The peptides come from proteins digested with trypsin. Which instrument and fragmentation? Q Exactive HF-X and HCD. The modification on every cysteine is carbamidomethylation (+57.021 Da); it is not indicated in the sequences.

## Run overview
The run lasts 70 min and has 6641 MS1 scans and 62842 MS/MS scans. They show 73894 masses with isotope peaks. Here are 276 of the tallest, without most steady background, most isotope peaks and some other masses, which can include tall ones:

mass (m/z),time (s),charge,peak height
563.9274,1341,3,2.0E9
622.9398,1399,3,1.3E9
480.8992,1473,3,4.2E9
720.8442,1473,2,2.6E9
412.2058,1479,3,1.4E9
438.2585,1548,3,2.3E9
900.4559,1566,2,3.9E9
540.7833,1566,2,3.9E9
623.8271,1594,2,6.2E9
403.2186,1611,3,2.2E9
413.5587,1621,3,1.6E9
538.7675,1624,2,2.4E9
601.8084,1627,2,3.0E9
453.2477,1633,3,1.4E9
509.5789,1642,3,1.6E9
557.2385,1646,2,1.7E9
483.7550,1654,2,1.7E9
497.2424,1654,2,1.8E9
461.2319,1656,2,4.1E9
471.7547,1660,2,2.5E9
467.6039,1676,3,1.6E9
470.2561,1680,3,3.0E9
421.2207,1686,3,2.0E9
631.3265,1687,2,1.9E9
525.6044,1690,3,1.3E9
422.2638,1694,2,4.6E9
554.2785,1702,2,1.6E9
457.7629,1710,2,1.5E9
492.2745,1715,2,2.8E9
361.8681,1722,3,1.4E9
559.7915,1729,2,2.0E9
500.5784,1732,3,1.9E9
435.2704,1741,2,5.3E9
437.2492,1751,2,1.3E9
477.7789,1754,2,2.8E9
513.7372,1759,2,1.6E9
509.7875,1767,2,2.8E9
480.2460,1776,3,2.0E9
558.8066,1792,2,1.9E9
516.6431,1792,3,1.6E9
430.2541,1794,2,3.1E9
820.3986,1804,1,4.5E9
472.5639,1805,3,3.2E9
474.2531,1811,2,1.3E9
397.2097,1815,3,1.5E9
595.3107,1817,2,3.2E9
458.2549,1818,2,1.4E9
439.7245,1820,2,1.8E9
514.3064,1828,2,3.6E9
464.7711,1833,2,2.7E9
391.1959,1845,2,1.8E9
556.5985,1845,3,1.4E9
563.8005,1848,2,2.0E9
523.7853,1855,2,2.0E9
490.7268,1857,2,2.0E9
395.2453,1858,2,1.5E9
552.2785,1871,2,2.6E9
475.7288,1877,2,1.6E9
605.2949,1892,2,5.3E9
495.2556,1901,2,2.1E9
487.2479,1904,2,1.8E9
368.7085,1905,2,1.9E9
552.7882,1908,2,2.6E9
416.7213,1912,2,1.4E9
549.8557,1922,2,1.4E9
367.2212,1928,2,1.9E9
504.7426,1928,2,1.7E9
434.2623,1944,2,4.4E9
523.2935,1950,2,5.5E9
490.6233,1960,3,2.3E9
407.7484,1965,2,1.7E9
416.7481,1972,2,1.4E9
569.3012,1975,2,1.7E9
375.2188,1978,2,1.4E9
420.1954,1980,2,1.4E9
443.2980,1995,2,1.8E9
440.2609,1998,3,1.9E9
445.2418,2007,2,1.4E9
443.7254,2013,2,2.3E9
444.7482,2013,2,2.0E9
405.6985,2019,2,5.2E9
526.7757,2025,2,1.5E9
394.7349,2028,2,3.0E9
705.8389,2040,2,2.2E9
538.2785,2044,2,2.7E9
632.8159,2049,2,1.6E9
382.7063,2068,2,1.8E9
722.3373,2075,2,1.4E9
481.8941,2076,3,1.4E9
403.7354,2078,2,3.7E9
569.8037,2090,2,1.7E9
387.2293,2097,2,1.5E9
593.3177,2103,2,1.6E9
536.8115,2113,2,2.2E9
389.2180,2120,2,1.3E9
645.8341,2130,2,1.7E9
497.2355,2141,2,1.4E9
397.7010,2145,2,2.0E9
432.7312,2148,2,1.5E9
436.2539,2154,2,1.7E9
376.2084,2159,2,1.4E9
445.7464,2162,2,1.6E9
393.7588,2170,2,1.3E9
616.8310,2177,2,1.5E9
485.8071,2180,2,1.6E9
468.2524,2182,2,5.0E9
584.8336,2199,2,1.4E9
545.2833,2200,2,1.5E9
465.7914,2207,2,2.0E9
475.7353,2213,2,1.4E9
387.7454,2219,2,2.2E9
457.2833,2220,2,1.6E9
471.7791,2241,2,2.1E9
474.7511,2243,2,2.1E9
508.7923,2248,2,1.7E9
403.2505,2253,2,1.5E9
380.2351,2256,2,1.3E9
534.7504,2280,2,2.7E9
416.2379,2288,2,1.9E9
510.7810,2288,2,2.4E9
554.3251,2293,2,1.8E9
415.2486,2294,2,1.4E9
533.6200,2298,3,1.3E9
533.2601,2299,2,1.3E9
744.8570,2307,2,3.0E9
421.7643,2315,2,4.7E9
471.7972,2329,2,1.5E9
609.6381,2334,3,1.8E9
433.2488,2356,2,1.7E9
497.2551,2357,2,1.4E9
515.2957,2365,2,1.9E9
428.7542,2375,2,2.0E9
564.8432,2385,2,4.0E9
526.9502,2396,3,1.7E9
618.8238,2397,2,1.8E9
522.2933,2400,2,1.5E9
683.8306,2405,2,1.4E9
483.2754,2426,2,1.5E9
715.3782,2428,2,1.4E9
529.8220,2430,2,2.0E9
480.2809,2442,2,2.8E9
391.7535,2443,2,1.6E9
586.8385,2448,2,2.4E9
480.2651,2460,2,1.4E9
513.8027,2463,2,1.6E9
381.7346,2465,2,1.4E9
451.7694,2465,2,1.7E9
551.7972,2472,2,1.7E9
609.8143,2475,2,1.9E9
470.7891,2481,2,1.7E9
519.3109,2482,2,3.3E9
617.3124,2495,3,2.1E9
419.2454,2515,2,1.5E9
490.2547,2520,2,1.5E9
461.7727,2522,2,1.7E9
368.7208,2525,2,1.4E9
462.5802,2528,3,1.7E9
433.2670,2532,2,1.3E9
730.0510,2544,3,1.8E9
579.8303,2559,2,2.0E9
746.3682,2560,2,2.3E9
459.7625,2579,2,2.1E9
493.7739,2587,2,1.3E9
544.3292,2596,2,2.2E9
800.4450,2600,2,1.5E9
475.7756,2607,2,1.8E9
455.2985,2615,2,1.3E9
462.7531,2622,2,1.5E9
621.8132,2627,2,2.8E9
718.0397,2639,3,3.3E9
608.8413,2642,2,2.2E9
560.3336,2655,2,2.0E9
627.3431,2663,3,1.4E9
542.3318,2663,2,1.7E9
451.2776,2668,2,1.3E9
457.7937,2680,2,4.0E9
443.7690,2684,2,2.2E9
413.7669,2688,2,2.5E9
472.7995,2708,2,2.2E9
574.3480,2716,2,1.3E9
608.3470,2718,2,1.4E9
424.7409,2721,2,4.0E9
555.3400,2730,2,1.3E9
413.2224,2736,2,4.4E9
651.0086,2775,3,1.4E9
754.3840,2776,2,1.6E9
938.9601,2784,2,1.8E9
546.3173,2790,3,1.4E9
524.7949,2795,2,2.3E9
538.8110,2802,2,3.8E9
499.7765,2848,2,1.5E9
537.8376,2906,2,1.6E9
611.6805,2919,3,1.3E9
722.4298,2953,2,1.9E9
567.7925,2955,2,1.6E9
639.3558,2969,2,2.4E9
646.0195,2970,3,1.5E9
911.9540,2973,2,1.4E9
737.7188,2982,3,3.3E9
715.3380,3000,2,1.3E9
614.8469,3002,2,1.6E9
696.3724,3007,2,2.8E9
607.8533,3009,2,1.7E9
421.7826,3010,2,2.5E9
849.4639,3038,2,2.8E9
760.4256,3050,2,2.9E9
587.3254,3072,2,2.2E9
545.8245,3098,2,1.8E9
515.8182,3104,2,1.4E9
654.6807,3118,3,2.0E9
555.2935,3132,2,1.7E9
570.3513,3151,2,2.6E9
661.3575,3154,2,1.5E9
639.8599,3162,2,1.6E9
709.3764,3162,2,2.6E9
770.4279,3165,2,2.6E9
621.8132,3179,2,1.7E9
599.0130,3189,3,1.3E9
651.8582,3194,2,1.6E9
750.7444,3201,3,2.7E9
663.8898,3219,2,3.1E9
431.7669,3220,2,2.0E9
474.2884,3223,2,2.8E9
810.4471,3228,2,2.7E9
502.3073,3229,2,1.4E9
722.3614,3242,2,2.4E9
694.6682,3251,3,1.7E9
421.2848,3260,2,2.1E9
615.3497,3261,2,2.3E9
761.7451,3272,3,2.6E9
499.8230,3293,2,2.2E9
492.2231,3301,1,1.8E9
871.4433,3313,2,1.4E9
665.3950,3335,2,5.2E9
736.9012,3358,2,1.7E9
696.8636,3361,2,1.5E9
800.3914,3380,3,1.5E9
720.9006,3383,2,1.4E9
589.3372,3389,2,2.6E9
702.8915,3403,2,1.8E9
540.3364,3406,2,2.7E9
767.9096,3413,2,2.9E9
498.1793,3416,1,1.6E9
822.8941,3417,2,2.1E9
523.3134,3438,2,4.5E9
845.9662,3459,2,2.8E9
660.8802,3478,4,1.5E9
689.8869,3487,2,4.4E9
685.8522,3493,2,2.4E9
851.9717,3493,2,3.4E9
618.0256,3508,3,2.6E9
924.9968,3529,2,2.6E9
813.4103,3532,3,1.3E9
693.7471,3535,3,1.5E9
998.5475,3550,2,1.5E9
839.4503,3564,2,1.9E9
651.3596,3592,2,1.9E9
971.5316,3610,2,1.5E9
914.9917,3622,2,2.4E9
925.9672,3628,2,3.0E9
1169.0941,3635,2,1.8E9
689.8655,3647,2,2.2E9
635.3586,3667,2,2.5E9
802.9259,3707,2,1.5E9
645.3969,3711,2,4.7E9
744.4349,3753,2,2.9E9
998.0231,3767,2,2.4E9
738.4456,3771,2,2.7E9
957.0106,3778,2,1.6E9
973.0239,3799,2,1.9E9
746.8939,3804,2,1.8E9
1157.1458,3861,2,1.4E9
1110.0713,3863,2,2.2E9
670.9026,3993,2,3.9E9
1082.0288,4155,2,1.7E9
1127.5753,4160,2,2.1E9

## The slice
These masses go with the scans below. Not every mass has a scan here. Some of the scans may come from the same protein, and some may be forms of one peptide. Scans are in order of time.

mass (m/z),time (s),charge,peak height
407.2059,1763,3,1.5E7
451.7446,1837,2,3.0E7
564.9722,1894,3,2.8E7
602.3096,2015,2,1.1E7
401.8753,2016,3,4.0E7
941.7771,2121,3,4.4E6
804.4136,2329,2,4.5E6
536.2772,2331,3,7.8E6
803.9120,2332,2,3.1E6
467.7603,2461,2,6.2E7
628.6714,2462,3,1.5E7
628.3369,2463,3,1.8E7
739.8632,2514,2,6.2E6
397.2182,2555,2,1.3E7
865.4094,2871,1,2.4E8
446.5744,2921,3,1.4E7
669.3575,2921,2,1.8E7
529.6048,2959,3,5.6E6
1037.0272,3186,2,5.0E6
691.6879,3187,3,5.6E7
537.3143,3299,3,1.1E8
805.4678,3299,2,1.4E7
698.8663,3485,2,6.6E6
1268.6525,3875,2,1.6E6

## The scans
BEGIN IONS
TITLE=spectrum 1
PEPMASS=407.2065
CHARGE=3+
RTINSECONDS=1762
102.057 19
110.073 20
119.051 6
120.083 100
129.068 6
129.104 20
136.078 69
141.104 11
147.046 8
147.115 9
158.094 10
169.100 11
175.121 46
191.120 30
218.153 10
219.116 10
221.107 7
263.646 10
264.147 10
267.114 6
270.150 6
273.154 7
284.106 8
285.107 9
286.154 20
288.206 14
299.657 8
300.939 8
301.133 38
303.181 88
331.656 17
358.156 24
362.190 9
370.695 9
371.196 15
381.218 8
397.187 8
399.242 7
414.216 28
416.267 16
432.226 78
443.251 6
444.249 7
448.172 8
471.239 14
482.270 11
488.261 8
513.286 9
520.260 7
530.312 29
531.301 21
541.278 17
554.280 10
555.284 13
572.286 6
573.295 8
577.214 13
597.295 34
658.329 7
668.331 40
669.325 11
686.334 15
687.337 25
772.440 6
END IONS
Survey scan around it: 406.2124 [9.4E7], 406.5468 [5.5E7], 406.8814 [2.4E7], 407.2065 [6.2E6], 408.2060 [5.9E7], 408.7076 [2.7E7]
Fragment matches: 175.12 is y1; 288.21 is y2; 416.27 is y3; 530.31 is y4; 772.44 is y6; 448.17 is b3; 577.21 is b4; 158.09 is y1-NH3; 399.24 is y3-NH3; 513.29 is y4-NH3; 520.26 is y8-NH3++; 102.06 is imm. E; 110.07 is imm. H; 136.08 is imm. Y
ID: YM[+15.9949]HEINQLR 0.95
Likely also present: YHGLTNVEQR (3+), giving 301.13 is b2; 303.18 is y2; 358.16 is b3; 432.23 is y3; 471.24 is b4; 686.33 is b6

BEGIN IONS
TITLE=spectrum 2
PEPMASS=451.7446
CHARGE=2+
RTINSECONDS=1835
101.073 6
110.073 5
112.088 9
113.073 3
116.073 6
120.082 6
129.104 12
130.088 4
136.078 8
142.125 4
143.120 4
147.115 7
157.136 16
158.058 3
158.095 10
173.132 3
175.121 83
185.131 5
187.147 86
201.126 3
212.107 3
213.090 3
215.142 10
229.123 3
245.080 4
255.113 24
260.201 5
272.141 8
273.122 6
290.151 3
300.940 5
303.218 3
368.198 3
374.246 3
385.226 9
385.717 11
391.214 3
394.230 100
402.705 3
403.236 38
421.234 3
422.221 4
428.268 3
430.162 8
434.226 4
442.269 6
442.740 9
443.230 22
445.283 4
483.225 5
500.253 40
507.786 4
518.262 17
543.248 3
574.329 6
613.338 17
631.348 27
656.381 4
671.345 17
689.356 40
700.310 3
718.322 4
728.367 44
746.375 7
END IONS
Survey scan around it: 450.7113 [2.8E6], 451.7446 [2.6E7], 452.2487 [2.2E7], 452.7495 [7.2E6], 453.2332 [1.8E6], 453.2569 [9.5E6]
Fragment matches: 175.12 is y1; 290.15 is y2; 403.24 is y3; 518.26 is y4; 631.35 is y5; 394.23 is y6++; 272.14 is b2; 385.23 is b3; 500.25 is b4; 613.34 is b5; 728.37 is b6; 158.10 is y1-NH3; 273.12 is y2-NH3; 385.72 is y6-NH3++; 255.11 is b2-NH3; 368.20 is b3-NH3; 483.23 is b4-NH3; 442.74 is p-H2O++; 443.23 is p-NH3++; 201.13 is internal LD-CO; 229.12 is internal LD; 112.09 is imm. R-NH3
ID: DRLDLDR 0.99
Likely also present: TIDEANIK (2+), giving 147.12 is y1; 215.14 is b2; 260.20 is y2; 374.25 is y3; 445.28 is y4; 574.33 is y5; 689.36 is y6

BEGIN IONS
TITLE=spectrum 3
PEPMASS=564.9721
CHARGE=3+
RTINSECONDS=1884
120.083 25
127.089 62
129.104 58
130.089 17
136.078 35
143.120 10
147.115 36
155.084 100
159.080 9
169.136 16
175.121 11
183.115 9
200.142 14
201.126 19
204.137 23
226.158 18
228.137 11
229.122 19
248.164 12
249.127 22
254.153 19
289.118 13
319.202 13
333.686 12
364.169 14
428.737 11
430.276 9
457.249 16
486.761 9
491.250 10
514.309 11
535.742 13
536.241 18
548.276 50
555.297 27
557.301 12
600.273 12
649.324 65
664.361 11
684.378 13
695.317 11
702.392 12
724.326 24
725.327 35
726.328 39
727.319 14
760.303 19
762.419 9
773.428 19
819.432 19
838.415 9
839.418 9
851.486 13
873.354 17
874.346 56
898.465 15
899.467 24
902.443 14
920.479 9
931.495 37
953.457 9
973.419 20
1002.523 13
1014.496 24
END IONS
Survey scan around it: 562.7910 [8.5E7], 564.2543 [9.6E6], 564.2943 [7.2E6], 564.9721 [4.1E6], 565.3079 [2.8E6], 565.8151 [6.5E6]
Fragment matches: 147.12 is y1; 248.16 is y2; 319.20 is y3; 491.25 is y5; 548.28 is y6; 649.32 is y7; 819.43 is y9; 920.48 is y10; 514.31 is b6; 702.39 is b8; 773.43 is b9; 931.50 is b11; 129.10 is y1-H2O; 130.09 is y1-NH3; 684.38 is b8-H2O; 428.74 is b10-H2O++; 457.25 is b11-H2O++; 228.14 is internal AGV
ID: KGTAGVTSATGLTGGDATK 0.99

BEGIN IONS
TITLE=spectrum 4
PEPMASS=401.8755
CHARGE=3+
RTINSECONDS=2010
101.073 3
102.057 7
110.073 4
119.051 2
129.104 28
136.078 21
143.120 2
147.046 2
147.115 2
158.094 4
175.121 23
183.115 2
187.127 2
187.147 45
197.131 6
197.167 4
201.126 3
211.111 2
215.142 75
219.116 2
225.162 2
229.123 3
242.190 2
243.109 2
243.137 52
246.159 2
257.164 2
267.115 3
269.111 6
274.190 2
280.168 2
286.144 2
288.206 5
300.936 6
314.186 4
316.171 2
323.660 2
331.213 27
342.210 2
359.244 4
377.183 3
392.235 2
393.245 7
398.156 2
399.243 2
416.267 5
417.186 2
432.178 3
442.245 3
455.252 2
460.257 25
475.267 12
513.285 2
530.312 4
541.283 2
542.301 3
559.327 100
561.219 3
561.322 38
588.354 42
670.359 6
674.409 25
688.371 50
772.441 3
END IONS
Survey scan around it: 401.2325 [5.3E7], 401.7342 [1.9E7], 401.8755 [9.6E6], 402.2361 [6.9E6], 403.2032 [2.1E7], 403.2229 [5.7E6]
Compared with scan 1, this peptide measures about 15.99 Da lighter. Shared peaks include that scan's y1, y2, y3, y4 and y6. Moved by the same mass: scan 1's b3 to 432.18, b4 to 561.22.
Fragment matches: 175.12 is y1; 288.21 is y2; 416.27 is y3; 530.31 is y4; 772.44 is y6; 455.25 is y7++; 432.18 is b3; 561.22 is b4; 158.09 is y1-NH3; 399.24 is y3-NH3; 513.29 is y4-NH3; 101.07 is imm. Q; 102.06 is imm. E; 110.07 is imm. H; 136.08 is imm. Y
ID: YMHEINQLR 0.90

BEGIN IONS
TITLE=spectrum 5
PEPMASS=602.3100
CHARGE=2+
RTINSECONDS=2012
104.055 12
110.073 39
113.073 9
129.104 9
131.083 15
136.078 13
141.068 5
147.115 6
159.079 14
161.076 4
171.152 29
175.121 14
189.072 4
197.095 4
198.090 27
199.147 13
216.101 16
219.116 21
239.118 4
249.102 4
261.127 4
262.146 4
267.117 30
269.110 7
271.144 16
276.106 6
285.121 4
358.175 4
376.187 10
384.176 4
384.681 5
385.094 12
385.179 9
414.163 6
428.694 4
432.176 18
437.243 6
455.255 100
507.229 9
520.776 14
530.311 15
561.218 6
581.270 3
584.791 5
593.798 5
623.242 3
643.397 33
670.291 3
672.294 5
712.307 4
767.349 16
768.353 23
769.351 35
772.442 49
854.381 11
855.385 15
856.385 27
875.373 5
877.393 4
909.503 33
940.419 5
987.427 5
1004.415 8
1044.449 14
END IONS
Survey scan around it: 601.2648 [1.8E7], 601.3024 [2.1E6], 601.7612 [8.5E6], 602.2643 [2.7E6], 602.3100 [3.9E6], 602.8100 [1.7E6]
Same neutral mass as scan 4, at another charge and at about the same time. Recurring here: scan 4's b3, b4, y1, y4, y6 and y7++.
Fragment matches: 175.12 is y1; 530.31 is y4; 643.40 is y5; 772.44 is y6; 909.50 is y7; 455.26 is y7++; 520.78 is y8++; 432.18 is b3; 561.22 is b4; 414.16 is b3-H2O; 267.12 is a2; 593.80 is p-NH3++; 269.11 is internal MH; 104.06 is imm. M; 110.07 is imm. H; 136.08 is imm. Y
ID: YMHEINQLR 0.99
Likely also present: ASGMSPYMNDK (2+), giving 147.12 is y1; 159.08 is b2; 216.10 is b3; 376.19 is y3; 507.23 is y4; 670.29 is y5; 767.35 is y6; 854.38 is y7

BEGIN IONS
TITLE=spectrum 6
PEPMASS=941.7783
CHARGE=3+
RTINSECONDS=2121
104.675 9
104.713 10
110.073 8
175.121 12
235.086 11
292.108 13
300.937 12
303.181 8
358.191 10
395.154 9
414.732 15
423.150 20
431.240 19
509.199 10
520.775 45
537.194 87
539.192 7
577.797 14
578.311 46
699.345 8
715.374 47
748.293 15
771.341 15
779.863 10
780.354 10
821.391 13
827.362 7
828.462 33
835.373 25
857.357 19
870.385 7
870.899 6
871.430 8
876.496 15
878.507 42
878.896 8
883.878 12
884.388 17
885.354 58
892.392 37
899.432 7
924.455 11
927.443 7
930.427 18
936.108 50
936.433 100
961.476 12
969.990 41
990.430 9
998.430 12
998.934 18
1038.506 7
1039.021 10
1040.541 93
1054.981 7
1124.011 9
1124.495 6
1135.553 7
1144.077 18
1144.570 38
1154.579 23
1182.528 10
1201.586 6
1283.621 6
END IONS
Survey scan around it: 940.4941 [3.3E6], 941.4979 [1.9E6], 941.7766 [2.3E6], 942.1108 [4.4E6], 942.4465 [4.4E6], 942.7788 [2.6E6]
Fragment matches: 175.12 is y1; 303.18 is y2; 431.24 is y3; 578.31 is y4; 715.37 is y5; 358.19 is y5++; 828.46 is y6; 414.73 is y6++; 1040.54 is y8; 520.78 is y8++; 1154.58 is y9; 577.80 is y9++; 969.99 is y17++; 1038.51 is y18++; 1144.08 is y20++; 235.09 is b2; 292.11 is b3; 423.15 is b4; 537.19 is b5; 748.29 is b7; 885.35 is b8; 1182.53 is b11; 771.34 is b15++; 835.37 is b16++; 892.39 is b17++; 998.43 is b19++; 1054.98 is b20++; 961.48 is y17-NH3++; 1135.55 is y20-NH3++; 883.88 is b17-NH3++; 395.15 is a4; 509.20 is a5; 857.36 is a8; 936.11 is p-NH3+++; 110.07 is imm. H; 884.39 is b17-NH3++ isotope; 998.93 is b19++ isotope; 1144.57 is y20++ isotope
ID: HN[-17.0265]GMNPNHPTVSGTNQNPDIHFQQR 0.70

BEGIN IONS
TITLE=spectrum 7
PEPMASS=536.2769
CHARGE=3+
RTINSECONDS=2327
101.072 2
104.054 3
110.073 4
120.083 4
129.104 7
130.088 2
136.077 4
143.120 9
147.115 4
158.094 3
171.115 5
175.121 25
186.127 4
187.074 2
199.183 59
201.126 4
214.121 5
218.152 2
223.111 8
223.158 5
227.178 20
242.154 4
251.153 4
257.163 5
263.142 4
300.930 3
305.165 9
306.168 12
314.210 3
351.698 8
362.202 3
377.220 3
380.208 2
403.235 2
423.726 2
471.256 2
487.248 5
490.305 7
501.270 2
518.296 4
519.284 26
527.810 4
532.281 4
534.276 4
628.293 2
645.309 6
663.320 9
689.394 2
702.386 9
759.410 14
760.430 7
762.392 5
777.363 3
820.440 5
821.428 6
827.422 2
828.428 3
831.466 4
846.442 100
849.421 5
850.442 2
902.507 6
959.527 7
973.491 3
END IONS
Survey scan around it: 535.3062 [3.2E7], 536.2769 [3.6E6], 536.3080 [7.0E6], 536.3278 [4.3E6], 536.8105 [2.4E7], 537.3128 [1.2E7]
Fragment matches: 147.12 is y1; 218.15 is y2; 403.24 is y4; 532.28 is y5; 663.32 is y6; 762.39 is y7; 849.42 is y8; 645.31 is b5; 129.10 is y1-H2O; 130.09 is y1-NH3; 201.13 is y2-NH3; 628.29 is b5-NH3; 827.42 is b7-H2O; 101.07 is imm. Q; 104.05 is imm. M
ID: KMEQQLSVMENAAK 0.90

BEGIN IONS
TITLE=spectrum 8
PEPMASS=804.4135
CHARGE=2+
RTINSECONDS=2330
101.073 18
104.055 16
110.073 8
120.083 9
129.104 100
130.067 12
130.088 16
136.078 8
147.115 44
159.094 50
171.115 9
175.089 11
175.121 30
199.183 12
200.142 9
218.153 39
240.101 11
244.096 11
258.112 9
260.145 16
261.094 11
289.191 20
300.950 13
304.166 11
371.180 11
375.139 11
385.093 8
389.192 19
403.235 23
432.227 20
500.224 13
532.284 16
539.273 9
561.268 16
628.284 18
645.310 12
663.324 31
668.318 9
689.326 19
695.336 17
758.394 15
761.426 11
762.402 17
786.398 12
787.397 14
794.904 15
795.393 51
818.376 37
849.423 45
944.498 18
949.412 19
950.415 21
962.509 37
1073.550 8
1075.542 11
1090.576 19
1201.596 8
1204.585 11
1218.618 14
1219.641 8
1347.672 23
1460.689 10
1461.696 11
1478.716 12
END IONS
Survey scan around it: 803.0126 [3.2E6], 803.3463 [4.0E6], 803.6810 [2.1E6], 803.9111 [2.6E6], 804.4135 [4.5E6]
Fragment matches: 147.12 is y1; 218.15 is y2; 289.19 is y3; 403.24 is y4; 532.28 is y5; 663.32 is y6; 849.42 is y8; 962.51 is y9; 1090.58 is y10; 1218.62 is y11; 1347.67 is y12; 1478.72 is y13; 260.15 is b2; 389.19 is b3; 645.31 is b5; 758.39 is b6; 944.50 is b8; 1075.54 is b9; 1204.59 is b10; 695.34 is b12++; 129.10 is y1-H2O; 130.09 is y1-NH3; 200.14 is y2-H2O; 1073.55 is y10-NH3; 1201.60 is y11-NH3; 1461.70 is y13-NH3; 371.18 is b3-H2O; 500.22 is b4-NH3; 628.28 is b5-NH3; 794.90 is p-H2O++; 795.39 is p-NH3++; 240.10 is internal EQ-H2O; 244.10 is internal EN; 258.11 is internal EQ; 261.09 is internal ME; 375.14 is internal MEN; 101.07 is imm. Q; 104.06 is imm. M
ID: KMEQQLSVMENAAK selected as M+1 0.99

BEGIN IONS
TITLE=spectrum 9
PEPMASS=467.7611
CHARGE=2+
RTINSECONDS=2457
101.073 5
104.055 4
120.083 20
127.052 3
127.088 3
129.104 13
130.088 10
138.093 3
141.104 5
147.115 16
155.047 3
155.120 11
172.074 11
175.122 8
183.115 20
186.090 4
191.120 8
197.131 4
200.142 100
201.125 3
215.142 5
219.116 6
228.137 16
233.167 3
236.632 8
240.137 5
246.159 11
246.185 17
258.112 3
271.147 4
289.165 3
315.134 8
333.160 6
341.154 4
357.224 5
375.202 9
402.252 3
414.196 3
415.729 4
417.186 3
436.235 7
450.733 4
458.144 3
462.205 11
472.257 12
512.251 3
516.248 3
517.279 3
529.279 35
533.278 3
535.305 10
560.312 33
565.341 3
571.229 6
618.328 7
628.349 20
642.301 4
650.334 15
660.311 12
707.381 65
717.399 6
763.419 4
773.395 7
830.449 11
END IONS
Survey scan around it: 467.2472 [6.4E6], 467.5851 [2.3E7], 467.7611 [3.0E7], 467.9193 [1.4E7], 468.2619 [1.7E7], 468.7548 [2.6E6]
Fragment matches: 147.12 is y1; 246.19 is y2; 560.31 is y5; 707.38 is y6; 228.14 is b2; 129.10 is y1-H2O; 130.09 is y1-NH3; 200.14 is a2; 186.09 is internal GQ; 258.11 is internal QE; 315.13 is internal GQE; 333.16 is internal FGQ; 462.21 is internal FGQE; 101.07 is imm. Q; 120.08 is imm. F
ID: NLFGQEVK 0.98
Likely also present: AFVTDIGGR (2+), giving 175.12 is y1; 219.12 is b2; 289.17 is y3; 402.25 is y4; 517.28 is y5; 618.33 is y6; 717.40 is y7

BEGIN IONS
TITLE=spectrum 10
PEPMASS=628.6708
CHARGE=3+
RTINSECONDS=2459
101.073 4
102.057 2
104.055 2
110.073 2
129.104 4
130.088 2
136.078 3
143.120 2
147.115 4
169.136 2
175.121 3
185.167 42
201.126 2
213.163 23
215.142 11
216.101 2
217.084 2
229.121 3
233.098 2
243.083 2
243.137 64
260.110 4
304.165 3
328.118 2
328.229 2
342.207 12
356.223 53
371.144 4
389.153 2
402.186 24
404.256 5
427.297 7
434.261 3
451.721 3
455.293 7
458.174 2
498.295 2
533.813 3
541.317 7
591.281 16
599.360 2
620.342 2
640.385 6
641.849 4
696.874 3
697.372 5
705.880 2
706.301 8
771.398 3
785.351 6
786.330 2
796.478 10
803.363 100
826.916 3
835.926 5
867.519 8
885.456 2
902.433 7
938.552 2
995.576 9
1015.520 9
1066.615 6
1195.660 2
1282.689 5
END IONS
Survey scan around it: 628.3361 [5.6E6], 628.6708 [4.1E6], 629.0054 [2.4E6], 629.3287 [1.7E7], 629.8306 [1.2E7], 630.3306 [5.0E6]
Fragment matches: 147.12 is y1; 404.26 is y4; 541.32 is y5; 640.39 is y6; 796.48 is y8; 867.52 is y9; 434.26 is y9++; 938.55 is y10; 995.58 is y11; 498.30 is y11++; 1066.62 is y12; 533.81 is y12++; 1195.66 is y13; 1282.69 is y14; 641.85 is y14++; 705.88 is y15++; 771.40 is y16++; 835.93 is y17++; 885.46 is y18++; 213.16 is b2; 342.21 is b3; 129.10 is y1-H2O; 130.09 is y1-NH3; 696.87 is y15-H2O++; 697.37 is y15-NH3++; 826.92 is y17-H2O++; 185.17 is a2; 371.14 is internal EMQ-H2O; 389.15 is internal EMQ; 101.07 is imm. Q; 102.06 is imm. E; 104.06 is imm. M; 110.07 is imm. H
ID: IVEMQSEAGAAGVVHGSLK selected as M+1 0.99

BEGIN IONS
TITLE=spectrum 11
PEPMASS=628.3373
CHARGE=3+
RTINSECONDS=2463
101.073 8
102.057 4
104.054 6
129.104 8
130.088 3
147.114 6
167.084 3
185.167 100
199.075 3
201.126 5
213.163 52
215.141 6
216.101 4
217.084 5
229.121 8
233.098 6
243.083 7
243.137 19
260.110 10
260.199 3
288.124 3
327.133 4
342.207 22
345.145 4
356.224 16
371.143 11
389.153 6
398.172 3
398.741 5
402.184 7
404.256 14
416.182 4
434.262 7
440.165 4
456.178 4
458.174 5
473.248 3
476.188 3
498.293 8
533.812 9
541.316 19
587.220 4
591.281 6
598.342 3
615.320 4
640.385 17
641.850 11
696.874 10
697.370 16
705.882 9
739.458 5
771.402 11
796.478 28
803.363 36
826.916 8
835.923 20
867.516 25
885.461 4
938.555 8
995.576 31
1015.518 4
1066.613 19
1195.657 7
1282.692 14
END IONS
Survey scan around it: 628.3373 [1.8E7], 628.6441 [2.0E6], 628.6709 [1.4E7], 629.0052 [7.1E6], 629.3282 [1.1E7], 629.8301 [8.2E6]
Fragment matches: 147.11 is y1; 260.20 is y2; 404.26 is y4; 541.32 is y5; 640.39 is y6; 739.46 is y7; 796.48 is y8; 398.74 is y8++; 867.52 is y9; 434.26 is y9++; 938.56 is y10; 995.58 is y11; 498.29 is y11++; 1066.61 is y12; 533.81 is y12++; 1195.66 is y13; 1282.69 is y14; 641.85 is y14++; 705.88 is y15++; 771.40 is y16++; 835.92 is y17++; 885.46 is y18++; 213.16 is b2; 342.21 is b3; 473.25 is b4; 129.10 is y1-H2O; 130.09 is y1-NH3; 696.87 is y15-H2O++; 697.37 is y15-NH3++; 826.92 is y17-H2O++; 185.17 is a2; 199.08 is internal SE-H2O; 201.13 is internal SL; 216.10 is internal QS; 217.08 is internal SE; 229.12 is internal VE; 260.11 is internal MQ; 288.12 is internal SEA; 327.13 is internal QSE-H2O; 345.15 is internal QSE; 371.14 is internal EMQ-H2O; 389.15 is internal EMQ; 416.18 is internal QSEA; 476.19 is internal EMQS; 101.07 is imm. Q; 102.06 is imm. E; 104.05 is imm. M
ID: IVEMQSEAGAAGVVHGSLK 0.99

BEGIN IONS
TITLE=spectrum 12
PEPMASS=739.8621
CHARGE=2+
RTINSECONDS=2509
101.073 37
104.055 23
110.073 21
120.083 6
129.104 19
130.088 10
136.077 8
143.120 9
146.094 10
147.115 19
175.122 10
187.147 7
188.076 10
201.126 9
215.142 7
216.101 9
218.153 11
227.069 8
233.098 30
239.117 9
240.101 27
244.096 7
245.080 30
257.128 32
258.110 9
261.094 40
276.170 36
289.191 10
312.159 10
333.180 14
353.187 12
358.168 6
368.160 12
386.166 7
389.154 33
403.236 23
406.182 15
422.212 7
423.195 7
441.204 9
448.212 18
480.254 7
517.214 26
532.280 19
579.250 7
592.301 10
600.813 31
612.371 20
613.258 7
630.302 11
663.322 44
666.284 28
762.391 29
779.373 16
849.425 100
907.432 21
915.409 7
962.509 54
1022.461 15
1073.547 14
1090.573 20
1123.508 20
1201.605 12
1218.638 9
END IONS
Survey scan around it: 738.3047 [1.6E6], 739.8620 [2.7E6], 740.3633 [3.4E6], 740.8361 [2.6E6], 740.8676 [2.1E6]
Compared with scan 7, the neutral mass is about 128.10 Da lighter. Recurring here: scan 7's y1, y2, y4, y5, y6, y7 and y8. Moved by the same mass: scan 7's b5 to 517.21 (b4 here).
Fragment matches: 147.12 is y1; 218.15 is y2; 289.19 is y3; 403.24 is y4; 532.28 is y5; 663.32 is y6; 762.39 is y7; 849.43 is y8; 962.51 is y9; 1090.57 is y10; 1218.64 is y11; 261.09 is b2; 389.15 is b3; 517.21 is b4; 630.30 is b5; 129.10 is y1-H2O; 130.09 is y1-NH3; 201.13 is y2-NH3; 1073.55 is y10-NH3; 1201.61 is y11-NH3; 600.81 is y11-H2O++; 233.10 is a2; 216.10 is internal EN-CO; 240.10 is internal EQ-H2O; 244.10 is internal EN; 257.13 is internal QQ; 258.11 is internal EQ; 101.07 is imm. Q; 104.06 is imm. M
ID: MEQQLSVMENAAK 0.99

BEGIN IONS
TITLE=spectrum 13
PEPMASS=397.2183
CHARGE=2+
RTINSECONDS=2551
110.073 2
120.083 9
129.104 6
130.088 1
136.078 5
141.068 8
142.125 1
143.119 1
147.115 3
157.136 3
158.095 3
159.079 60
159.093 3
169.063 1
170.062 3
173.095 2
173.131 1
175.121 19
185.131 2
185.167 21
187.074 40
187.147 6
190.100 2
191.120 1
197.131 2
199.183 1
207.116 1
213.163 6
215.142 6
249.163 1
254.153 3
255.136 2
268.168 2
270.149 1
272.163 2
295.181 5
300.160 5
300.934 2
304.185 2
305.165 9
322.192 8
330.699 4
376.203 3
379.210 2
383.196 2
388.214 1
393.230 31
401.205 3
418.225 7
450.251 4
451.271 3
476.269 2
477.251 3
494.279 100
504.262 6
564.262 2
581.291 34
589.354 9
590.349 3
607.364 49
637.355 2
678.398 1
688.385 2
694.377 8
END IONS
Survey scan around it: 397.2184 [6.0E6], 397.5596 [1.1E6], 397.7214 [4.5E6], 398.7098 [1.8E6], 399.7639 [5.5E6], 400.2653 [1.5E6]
Fragment matches: 175.12 is y1; 322.19 is y2; 393.23 is y3; 494.28 is y4; 607.36 is y5; 304.19 is y5++; 678.40 is y6; 187.07 is b2; 300.16 is b3; 401.21 is b4; 158.10 is y1-NH3; 305.17 is y2-NH3; 376.20 is y3-NH3; 476.27 is y4-H2O; 477.25 is y4-NH3; 589.35 is y5-H2O; 295.18 is y5-H2O++; 330.70 is y6-H2O++; 169.06 is b2-H2O; 383.20 is b4-H2O; 159.08 is a2; 272.16 is a3; 388.21 is p-H2O++; 157.14 is internal AL-CO; 173.10 is internal TA; 185.13 is internal AL; 187.15 is internal LT-CO; 197.13 is internal LT-H2O; 215.14 is internal LT; 120.08 is imm. F
ID: DALTAFR 0.99

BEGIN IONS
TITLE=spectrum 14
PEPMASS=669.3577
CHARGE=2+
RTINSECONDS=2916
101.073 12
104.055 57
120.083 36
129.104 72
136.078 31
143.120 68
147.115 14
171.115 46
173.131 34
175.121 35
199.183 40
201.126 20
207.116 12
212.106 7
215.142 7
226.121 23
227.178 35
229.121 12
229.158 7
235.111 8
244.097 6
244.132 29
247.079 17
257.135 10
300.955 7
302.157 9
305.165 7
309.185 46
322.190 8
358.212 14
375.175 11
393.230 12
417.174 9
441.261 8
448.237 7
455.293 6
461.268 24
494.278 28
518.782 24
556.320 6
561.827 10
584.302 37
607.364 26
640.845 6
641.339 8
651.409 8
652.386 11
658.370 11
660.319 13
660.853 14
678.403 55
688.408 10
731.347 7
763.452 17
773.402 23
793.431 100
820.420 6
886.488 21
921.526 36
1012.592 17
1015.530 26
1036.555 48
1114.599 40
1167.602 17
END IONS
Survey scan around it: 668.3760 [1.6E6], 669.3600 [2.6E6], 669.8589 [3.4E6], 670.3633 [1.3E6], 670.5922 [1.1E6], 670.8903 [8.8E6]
Against scan 13, this peptide measures about 544.28 Da heavier. Shared peaks include scan 13's y1, y2, y3, y4, y5 and y6. Moved by the same mass: scan 13's b2 to 731.35 (b7 here).
Fragment matches: 175.12 is y1; 322.19 is y2; 393.23 is y3; 494.28 is y4; 607.36 is y5; 678.40 is y6; 793.43 is y7; 921.53 is y8; 461.27 is y8++; 1036.56 is y9; 518.78 is y9++; 1167.60 is y10; 584.30 is y10++; 640.85 is y11++; 171.12 is b2; 302.16 is b3; 731.35 is b7; 305.17 is y2-NH3; 143.12 is a2; 215.14 is internal LT; 244.13 is internal DK; 247.08 is internal MD; 375.18 is internal MDK; 104.06 is imm. M; 120.08 is imm. F
ID: GLMDKDALTAFR 0.99

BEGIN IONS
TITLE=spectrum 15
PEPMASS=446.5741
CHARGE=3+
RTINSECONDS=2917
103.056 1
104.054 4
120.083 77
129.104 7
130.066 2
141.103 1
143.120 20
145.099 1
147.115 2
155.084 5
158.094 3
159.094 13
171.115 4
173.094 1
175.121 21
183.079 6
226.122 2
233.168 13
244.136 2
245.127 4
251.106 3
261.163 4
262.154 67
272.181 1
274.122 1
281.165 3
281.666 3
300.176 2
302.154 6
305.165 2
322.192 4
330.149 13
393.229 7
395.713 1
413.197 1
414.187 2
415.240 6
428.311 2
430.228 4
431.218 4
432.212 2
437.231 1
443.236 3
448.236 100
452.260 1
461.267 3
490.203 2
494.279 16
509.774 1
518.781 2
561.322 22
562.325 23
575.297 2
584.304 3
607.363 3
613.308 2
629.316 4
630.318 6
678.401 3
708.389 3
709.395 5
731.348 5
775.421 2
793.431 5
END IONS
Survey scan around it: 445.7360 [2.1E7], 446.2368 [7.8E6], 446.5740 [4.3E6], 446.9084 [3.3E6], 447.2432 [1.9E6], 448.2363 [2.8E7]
Same neutral mass as scan 14, at another charge and at about the same time. Shared peaks include that scan's y3, y4, y5, y6, y7, y8++, y9++ and y10++.
Fragment matches: 175.12 is y1; 322.19 is y2; 393.23 is y3; 494.28 is y4; 607.36 is y5; 678.40 is y6; 793.43 is y7; 461.27 is y8++; 518.78 is y9++; 584.30 is y10++; 171.12 is b2; 302.15 is b3; 731.35 is b7; 158.09 is y1-NH3; 305.17 is y2-NH3; 775.42 is y7-H2O; 452.26 is y8-H2O++; 509.77 is y9-H2O++; 575.30 is y10-H2O++; 143.12 is a2; 490.20 is internal MDKD; 104.05 is imm. M; 120.08 is imm. F
ID: GLMDKDALTAFR 0.99

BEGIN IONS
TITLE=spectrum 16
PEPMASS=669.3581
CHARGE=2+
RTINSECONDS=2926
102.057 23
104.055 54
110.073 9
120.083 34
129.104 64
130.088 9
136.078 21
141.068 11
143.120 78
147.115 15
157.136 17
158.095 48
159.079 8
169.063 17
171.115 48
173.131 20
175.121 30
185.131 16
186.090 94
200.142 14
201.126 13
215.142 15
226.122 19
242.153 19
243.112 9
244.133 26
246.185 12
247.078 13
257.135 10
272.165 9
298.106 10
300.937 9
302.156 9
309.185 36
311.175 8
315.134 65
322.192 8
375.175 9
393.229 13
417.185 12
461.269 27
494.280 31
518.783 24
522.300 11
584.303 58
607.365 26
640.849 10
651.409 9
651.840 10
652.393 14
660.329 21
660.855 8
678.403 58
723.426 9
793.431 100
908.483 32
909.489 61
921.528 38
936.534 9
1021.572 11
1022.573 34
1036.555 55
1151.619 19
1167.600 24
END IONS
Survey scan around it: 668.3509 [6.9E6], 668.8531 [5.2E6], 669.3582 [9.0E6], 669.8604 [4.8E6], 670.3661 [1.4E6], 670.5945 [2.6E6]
The same precursor as scan 14 and at about the same time. Shared peaks include that scan's y7, y8, y8++, y9, y9++, y10, y10++ and y11++.
Fragment matches: 175.12 is y1; 322.19 is y2; 393.23 is y3; 494.28 is y4; 607.37 is y5; 678.40 is y6; 793.43 is y7; 921.53 is y8; 461.27 is y8++; 1036.56 is y9; 518.78 is y9++; 1167.60 is y10; 584.30 is y10++; 640.85 is y11++; 171.12 is b2; 302.16 is b3; 417.19 is b4; 158.10 is y1-NH3; 143.12 is a2; 157.14 is internal AL-CO; 185.13 is internal AL; 215.14 is internal LT; 244.13 is internal DK; 247.08 is internal MD; 375.18 is internal MDK; 104.06 is imm. M; 120.08 is imm. F
ID: GLMDKDALTAFR 0.99
Likely also present: NAEIGETVFEVK (2+), giving 147.12 is y1; 186.09 is b2; 246.19 is y2; 315.13 is b3; 522.30 is y4; 908.48 is y8; 1021.57 is y9

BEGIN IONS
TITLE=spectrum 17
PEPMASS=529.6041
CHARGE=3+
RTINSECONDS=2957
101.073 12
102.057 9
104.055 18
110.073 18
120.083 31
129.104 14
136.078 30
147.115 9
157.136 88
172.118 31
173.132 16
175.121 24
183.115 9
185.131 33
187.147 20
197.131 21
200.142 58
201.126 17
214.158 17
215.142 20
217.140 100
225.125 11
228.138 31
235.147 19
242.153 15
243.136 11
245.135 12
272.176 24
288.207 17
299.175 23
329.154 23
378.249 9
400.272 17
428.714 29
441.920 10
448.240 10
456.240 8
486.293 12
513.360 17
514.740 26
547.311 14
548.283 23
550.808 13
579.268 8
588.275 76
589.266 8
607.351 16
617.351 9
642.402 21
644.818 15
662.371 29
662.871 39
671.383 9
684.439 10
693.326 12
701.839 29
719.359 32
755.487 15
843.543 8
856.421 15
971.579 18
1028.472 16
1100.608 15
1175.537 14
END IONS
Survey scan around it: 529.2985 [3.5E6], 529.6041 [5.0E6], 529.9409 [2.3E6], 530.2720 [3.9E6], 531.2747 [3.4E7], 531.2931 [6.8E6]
Fragment matches: 175.12 is y1; 448.24 is y4; 547.31 is y5; 719.36 is y7; 856.42 is y8; 428.71 is y8++; 1028.47 is y10; 514.74 is y10++; 1175.54 is y11; 588.28 is y11++; 644.82 is y12++; 701.84 is y13++; 185.13 is b2; 299.18 is b3; 579.27 is y11-H2O++; 693.33 is y13-NH3++; 157.14 is a2; 104.06 is imm. M; 110.07 is imm. H; 120.08 is imm. F
ID: ALNIFGDHGDVMAAR 0.99

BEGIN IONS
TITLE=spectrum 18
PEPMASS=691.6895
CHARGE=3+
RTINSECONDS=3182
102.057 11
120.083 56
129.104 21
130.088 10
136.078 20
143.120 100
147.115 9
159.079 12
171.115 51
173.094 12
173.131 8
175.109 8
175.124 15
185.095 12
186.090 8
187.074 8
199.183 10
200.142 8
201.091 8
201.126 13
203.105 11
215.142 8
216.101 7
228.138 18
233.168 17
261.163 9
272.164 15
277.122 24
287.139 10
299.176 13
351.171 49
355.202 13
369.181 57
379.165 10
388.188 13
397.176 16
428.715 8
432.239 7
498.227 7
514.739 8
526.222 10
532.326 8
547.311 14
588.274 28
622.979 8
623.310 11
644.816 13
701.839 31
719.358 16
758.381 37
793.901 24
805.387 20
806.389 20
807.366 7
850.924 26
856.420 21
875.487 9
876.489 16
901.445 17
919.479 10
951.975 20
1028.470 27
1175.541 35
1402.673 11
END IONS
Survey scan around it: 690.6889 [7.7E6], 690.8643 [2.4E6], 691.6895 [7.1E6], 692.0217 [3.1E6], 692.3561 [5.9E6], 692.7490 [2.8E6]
Relative to scan 17, the neutral mass is about 486.26 Da heavier. The peaks in common include scan 17's y8, y8++, y10, y10++, y11, y11++, y12++ and y13++.
Fragment matches: 547.31 is y5; 719.36 is y7; 856.42 is y8; 428.72 is y8++; 1028.47 is y10; 514.74 is y10++; 1175.54 is y11; 588.27 is y11++; 644.82 is y12++; 1402.67 is y13; 701.84 is y13++; 758.38 is y14++; 793.90 is y15++; 850.92 is y16++; 901.45 is y17++; 951.98 is y18++; 171.12 is b2; 272.16 is b3; 355.20 is b4-H2O; 143.12 is a2; 173.13 is internal VT-CO; 175.11 is internal TT-CO; 185.10 is internal TT-H2O; 186.09 is internal NA; 200.14 is internal LN-CO; 201.13 is internal VT; 203.11 is internal TT; 216.10 is internal TN; 228.14 is internal LN; 233.17 is internal IF-CO; 261.16 is internal IF; 287.14 is internal TNA; 299.18 is internal NAL; 388.19 is internal TTNA; 120.08 is imm. F
ID: AVTTNALNIFGDHGDVMAAR 0.99

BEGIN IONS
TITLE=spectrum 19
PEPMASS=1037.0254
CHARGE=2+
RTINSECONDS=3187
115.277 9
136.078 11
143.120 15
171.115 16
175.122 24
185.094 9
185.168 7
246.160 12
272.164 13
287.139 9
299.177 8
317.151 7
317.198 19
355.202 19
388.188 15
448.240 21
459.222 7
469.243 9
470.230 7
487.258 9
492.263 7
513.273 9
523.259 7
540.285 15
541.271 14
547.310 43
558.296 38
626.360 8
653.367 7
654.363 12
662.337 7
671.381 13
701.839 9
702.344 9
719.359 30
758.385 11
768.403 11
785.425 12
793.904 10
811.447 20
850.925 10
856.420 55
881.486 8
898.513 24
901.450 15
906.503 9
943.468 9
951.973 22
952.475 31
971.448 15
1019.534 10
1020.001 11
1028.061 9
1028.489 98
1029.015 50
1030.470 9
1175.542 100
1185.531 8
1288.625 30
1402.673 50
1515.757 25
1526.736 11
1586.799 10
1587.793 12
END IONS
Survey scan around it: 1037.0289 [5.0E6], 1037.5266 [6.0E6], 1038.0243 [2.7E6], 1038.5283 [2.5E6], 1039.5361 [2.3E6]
The same neutral mass as scan 18, at another charge and at about the same time. The peaks in common include that scan's y11, y13, y13++, y14++, y15++, y16++, y17++ and y18++.
Fragment matches: 175.12 is y1; 246.16 is y2; 317.20 is y3; 448.24 is y4; 547.31 is y5; 662.34 is y6; 719.36 is y7; 856.42 is y8; 971.45 is y9; 1175.54 is y11; 1288.63 is y12; 1402.67 is y13; 701.84 is y13++; 1515.76 is y14; 758.39 is y14++; 1586.80 is y15; 793.90 is y15++; 850.93 is y16++; 901.45 is y17++; 951.97 is y18++; 171.12 is b2; 272.16 is b3; 487.26 is b5; 558.30 is b6; 671.38 is b7; 785.43 is b8; 898.51 is b9; 1526.74 is b15; 943.47 is y18-NH3++; 355.20 is b4-H2O; 469.24 is b5-H2O; 470.23 is b5-NH3; 540.29 is b6-H2O; 541.27 is b6-NH3; 653.37 is b7-H2O; 768.40 is b8-NH3; 881.49 is b9-NH3; 143.12 is a2; 287.14 is internal TNA; 299.18 is internal NAL; 317.15 is internal TTN; 388.19 is internal TTNA; 702.34 is y13++ isotope; 952.48 is y18++ isotope; 1587.79 is y15 isotope
ID: AVTTNALNIFGDHGDVMAAR 0.99

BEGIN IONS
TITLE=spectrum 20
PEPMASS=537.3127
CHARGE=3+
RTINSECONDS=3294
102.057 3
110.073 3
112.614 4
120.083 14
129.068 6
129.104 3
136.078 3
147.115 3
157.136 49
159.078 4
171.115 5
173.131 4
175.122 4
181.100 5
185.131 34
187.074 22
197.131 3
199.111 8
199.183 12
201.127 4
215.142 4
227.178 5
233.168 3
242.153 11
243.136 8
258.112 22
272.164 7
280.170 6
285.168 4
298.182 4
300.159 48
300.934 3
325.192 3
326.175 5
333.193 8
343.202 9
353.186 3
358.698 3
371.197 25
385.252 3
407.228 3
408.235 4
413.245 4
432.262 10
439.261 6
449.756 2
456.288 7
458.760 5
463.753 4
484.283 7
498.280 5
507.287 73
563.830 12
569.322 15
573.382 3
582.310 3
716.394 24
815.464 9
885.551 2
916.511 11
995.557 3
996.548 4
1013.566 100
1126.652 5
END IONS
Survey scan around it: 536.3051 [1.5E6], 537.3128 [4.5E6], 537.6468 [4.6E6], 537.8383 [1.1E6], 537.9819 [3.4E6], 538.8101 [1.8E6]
Fragment matches: 175.12 is y1; 333.19 is y3; 432.26 is y4; 569.32 is y5; 285.17 is y5++; 716.39 is y6; 358.70 is y6++; 815.46 is y7; 408.24 is y7++; 916.51 is y8; 458.76 is y8++; 1013.57 is y9; 507.29 is y9++; 1126.65 is y10; 563.83 is y10++; 185.13 is b2; 242.15 is b3; 371.20 is b4; 484.28 is b5; 449.76 is y8-H2O++; 995.56 is y9-H2O; 996.55 is y9-NH3; 498.28 is y9-H2O++; 353.19 is b4-H2O; 157.14 is a2; 343.20 is a4; 456.29 is a5; 129.07 is internal AG; 159.08 is internal AS; 171.12 is internal VA; 173.13 is internal TV-CO; 181.10 is internal PT-H2O; 187.07 is internal GE; 199.11 is internal PT; 199.18 is internal LL-CO; 201.13 is internal TV; 215.14 is internal EL-CO; 227.18 is internal LL; 243.14 is internal EL; 258.11 is internal AGE; 280.17 is internal PTV-H2O; 298.18 is internal PTV; 300.16 is internal GEL; 413.25 is internal GELL; 582.31 is internal PTVFH; 102.06 is imm. E; 110.07 is imm. H; 120.08 is imm. F
ID: IAGELLPTVFHVASR 0.99

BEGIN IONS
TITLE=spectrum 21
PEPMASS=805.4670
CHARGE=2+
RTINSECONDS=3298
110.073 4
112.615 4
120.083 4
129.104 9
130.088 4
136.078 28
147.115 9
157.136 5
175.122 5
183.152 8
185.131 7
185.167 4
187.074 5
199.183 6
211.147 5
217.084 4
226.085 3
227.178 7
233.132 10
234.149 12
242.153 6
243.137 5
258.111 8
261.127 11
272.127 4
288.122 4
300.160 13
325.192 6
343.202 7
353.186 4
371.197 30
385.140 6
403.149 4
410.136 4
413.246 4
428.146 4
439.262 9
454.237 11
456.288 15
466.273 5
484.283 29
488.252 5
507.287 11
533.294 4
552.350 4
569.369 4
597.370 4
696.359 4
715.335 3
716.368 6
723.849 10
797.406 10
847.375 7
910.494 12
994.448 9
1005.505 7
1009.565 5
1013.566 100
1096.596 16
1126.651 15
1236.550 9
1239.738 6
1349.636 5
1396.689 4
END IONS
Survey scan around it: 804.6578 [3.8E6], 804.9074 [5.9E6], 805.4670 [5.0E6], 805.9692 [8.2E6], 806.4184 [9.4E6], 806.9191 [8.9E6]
The same neutral mass as scan 20, in a different charge state and at about the same time. The peaks in common include scan 20's b2, b3, b4, b5, y1, y9, y9++ and y10.
Fragment matches: 175.12 is y1; 1013.57 is y9; 507.29 is y9++; 1126.65 is y10; 1239.74 is y11; 185.13 is b2; 242.15 is b3; 371.20 is b4; 484.28 is b5; 597.37 is b6; 353.19 is b4-H2O; 466.27 is b5-H2O; 157.14 is a2; 343.20 is a4; 456.29 is a5; 258.11 is internal AGE; 300.16 is internal GEL; 413.25 is internal GELL; 110.07 is imm. H; 120.08 is imm. F
ID: IAGELLPTVFHVASR 0.90
Likely also present: EGTDISVITYGAMVR (2+), giving 187.07 is b2; 288.12 is b3; 403.15 is b4; 533.29 is y5; 696.36 is y6; 797.41 is y7; 910.49 is y8; 1009.57 is y9; 1096.60 is y10

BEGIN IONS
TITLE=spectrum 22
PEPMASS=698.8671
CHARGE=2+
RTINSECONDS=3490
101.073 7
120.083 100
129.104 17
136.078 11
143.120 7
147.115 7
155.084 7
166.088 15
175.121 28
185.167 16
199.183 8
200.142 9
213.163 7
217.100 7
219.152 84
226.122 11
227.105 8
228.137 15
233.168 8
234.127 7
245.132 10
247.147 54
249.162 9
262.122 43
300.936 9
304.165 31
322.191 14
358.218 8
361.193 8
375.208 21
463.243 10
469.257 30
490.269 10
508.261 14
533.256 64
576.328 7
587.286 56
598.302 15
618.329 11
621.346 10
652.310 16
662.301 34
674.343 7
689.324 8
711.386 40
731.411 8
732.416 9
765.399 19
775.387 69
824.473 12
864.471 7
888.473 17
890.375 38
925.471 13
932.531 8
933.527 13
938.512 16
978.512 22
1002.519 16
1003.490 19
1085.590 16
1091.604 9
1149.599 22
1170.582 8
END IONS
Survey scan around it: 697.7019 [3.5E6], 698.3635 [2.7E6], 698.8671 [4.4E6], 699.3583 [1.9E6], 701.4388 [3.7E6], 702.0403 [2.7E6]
Fragment matches: 175.12 is y1; 533.26 is y4; 662.30 is y5; 775.39 is y6; 888.47 is y7; 1002.52 is y8; 247.15 is b2; 508.26 is b4; 621.35 is b5; 469.26 is y4-CH4SO; 598.30 is y5-CH4SO; 711.39 is y6-CH4SO; 824.47 is y7-CH4SO; 938.51 is y8-CH4SO; 1085.59 is y9-CH4SO; 219.15 is a2; 361.19 is internal VFN; 375.21 is internal FNI; 120.08 is imm. F
ID: FVFNILEPM[+15.9949]NR selected as M+1 0.99

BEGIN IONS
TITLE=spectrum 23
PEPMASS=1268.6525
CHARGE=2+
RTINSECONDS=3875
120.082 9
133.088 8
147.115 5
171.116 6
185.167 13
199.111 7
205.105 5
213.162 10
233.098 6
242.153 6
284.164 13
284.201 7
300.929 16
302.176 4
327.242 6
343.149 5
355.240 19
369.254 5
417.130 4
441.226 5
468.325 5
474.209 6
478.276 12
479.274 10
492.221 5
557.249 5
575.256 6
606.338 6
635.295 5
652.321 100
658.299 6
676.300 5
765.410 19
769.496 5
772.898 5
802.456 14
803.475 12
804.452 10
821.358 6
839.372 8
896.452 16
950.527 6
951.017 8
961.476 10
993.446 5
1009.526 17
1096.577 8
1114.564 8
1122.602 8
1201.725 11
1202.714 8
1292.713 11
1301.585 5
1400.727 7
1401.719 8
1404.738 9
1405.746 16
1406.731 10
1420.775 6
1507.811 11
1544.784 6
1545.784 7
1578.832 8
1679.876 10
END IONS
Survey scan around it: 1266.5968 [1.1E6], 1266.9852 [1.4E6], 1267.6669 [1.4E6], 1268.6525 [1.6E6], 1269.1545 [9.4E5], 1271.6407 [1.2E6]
Fragment matches: 147.12 is y1; 441.23 is y3; 652.32 is y5; 765.41 is y6; 896.45 is y7; 1009.53 is y8; 1122.60 is y9; 1292.71 is y11; 1420.78 is y12; 1507.81 is y13; 1578.83 is y14; 1679.88 is y15; 492.22 is b5; 1301.59 is b13; 635.30 is y5-NH3; 474.21 is b5-H2O; 575.26 is b6-H2O; 676.30 is b7-H2O; 839.37 is b8-H2O; 284.20 is internal GLL
ID: TGTMTTTYTASQGLLLMIPNMYK 0.99

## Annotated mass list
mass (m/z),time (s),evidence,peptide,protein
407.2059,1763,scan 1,YM[+15.9949]HEINQLR,nifJ
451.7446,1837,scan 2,DRLDLDR,sdaAA
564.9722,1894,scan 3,KGTAGVTSATGLTGGDATK,sdaAA
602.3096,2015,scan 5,YMHEINQLR,nifJ
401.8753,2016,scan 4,YMHEINQLR,nifJ
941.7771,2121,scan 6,HN[-17.0265]GMNPNHPTVSGTNQNPDIHFQQR (uncertain),"nifJ, if the peptide is right"
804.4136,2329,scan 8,KMEQQLSVMENAAK selected as M+1,sdaAA
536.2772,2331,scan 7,KMEQQLSVMENAAK,sdaAA
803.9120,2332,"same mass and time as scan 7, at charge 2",KMEQQLSVMENAAK,sdaAA
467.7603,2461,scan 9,NLFGQEVK,nifJ
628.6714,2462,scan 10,IVEMQSEAGAAGVVHGSLK selected as M+1,nifJ
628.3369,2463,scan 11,IVEMQSEAGAAGVVHGSLK,nifJ
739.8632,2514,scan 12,MEQQLSVMENAAK,sdaAA
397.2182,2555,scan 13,DALTAFR,nifJ
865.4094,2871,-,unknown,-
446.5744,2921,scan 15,GLMDKDALTAFR,nifJ
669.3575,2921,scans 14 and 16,GLMDKDALTAFR,nifJ
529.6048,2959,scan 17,ALNIFGDHGDVMAAR,nifJ
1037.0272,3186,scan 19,AVTTNALNIFGDHGDVMAAR,nifJ
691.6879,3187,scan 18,AVTTNALNIFGDHGDVMAAR,nifJ
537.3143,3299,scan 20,IAGELLPTVFHVASR,nifJ
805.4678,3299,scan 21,IAGELLPTVFHVASR,nifJ
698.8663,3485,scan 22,FVFNILEPM[+15.9949]NR selected as M+1,a variant or close relative of nifJ
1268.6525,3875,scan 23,TGTMTTTYTASQGLLLMIPNMYK,nifJ

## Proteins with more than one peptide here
- Scans 1, 4, 5, 9, 10, 11, 13, 14, 15, 16, 17, 18, 19, 20, 21, 22 and 23: 10 peptides of Pyruvate:ferredoxin (Flavodoxin) oxidoreductase (nifJ, A0AAW9JV02) or of its close relatives. Scan 6 may belong here too.
- Scans 2, 3, 7, 8 and 12: 4 peptides of L-serine dehydratase (sdaAA, A0AAW9K9X0). These scans cover residues 40-72 and 129-135 of its 290 residues.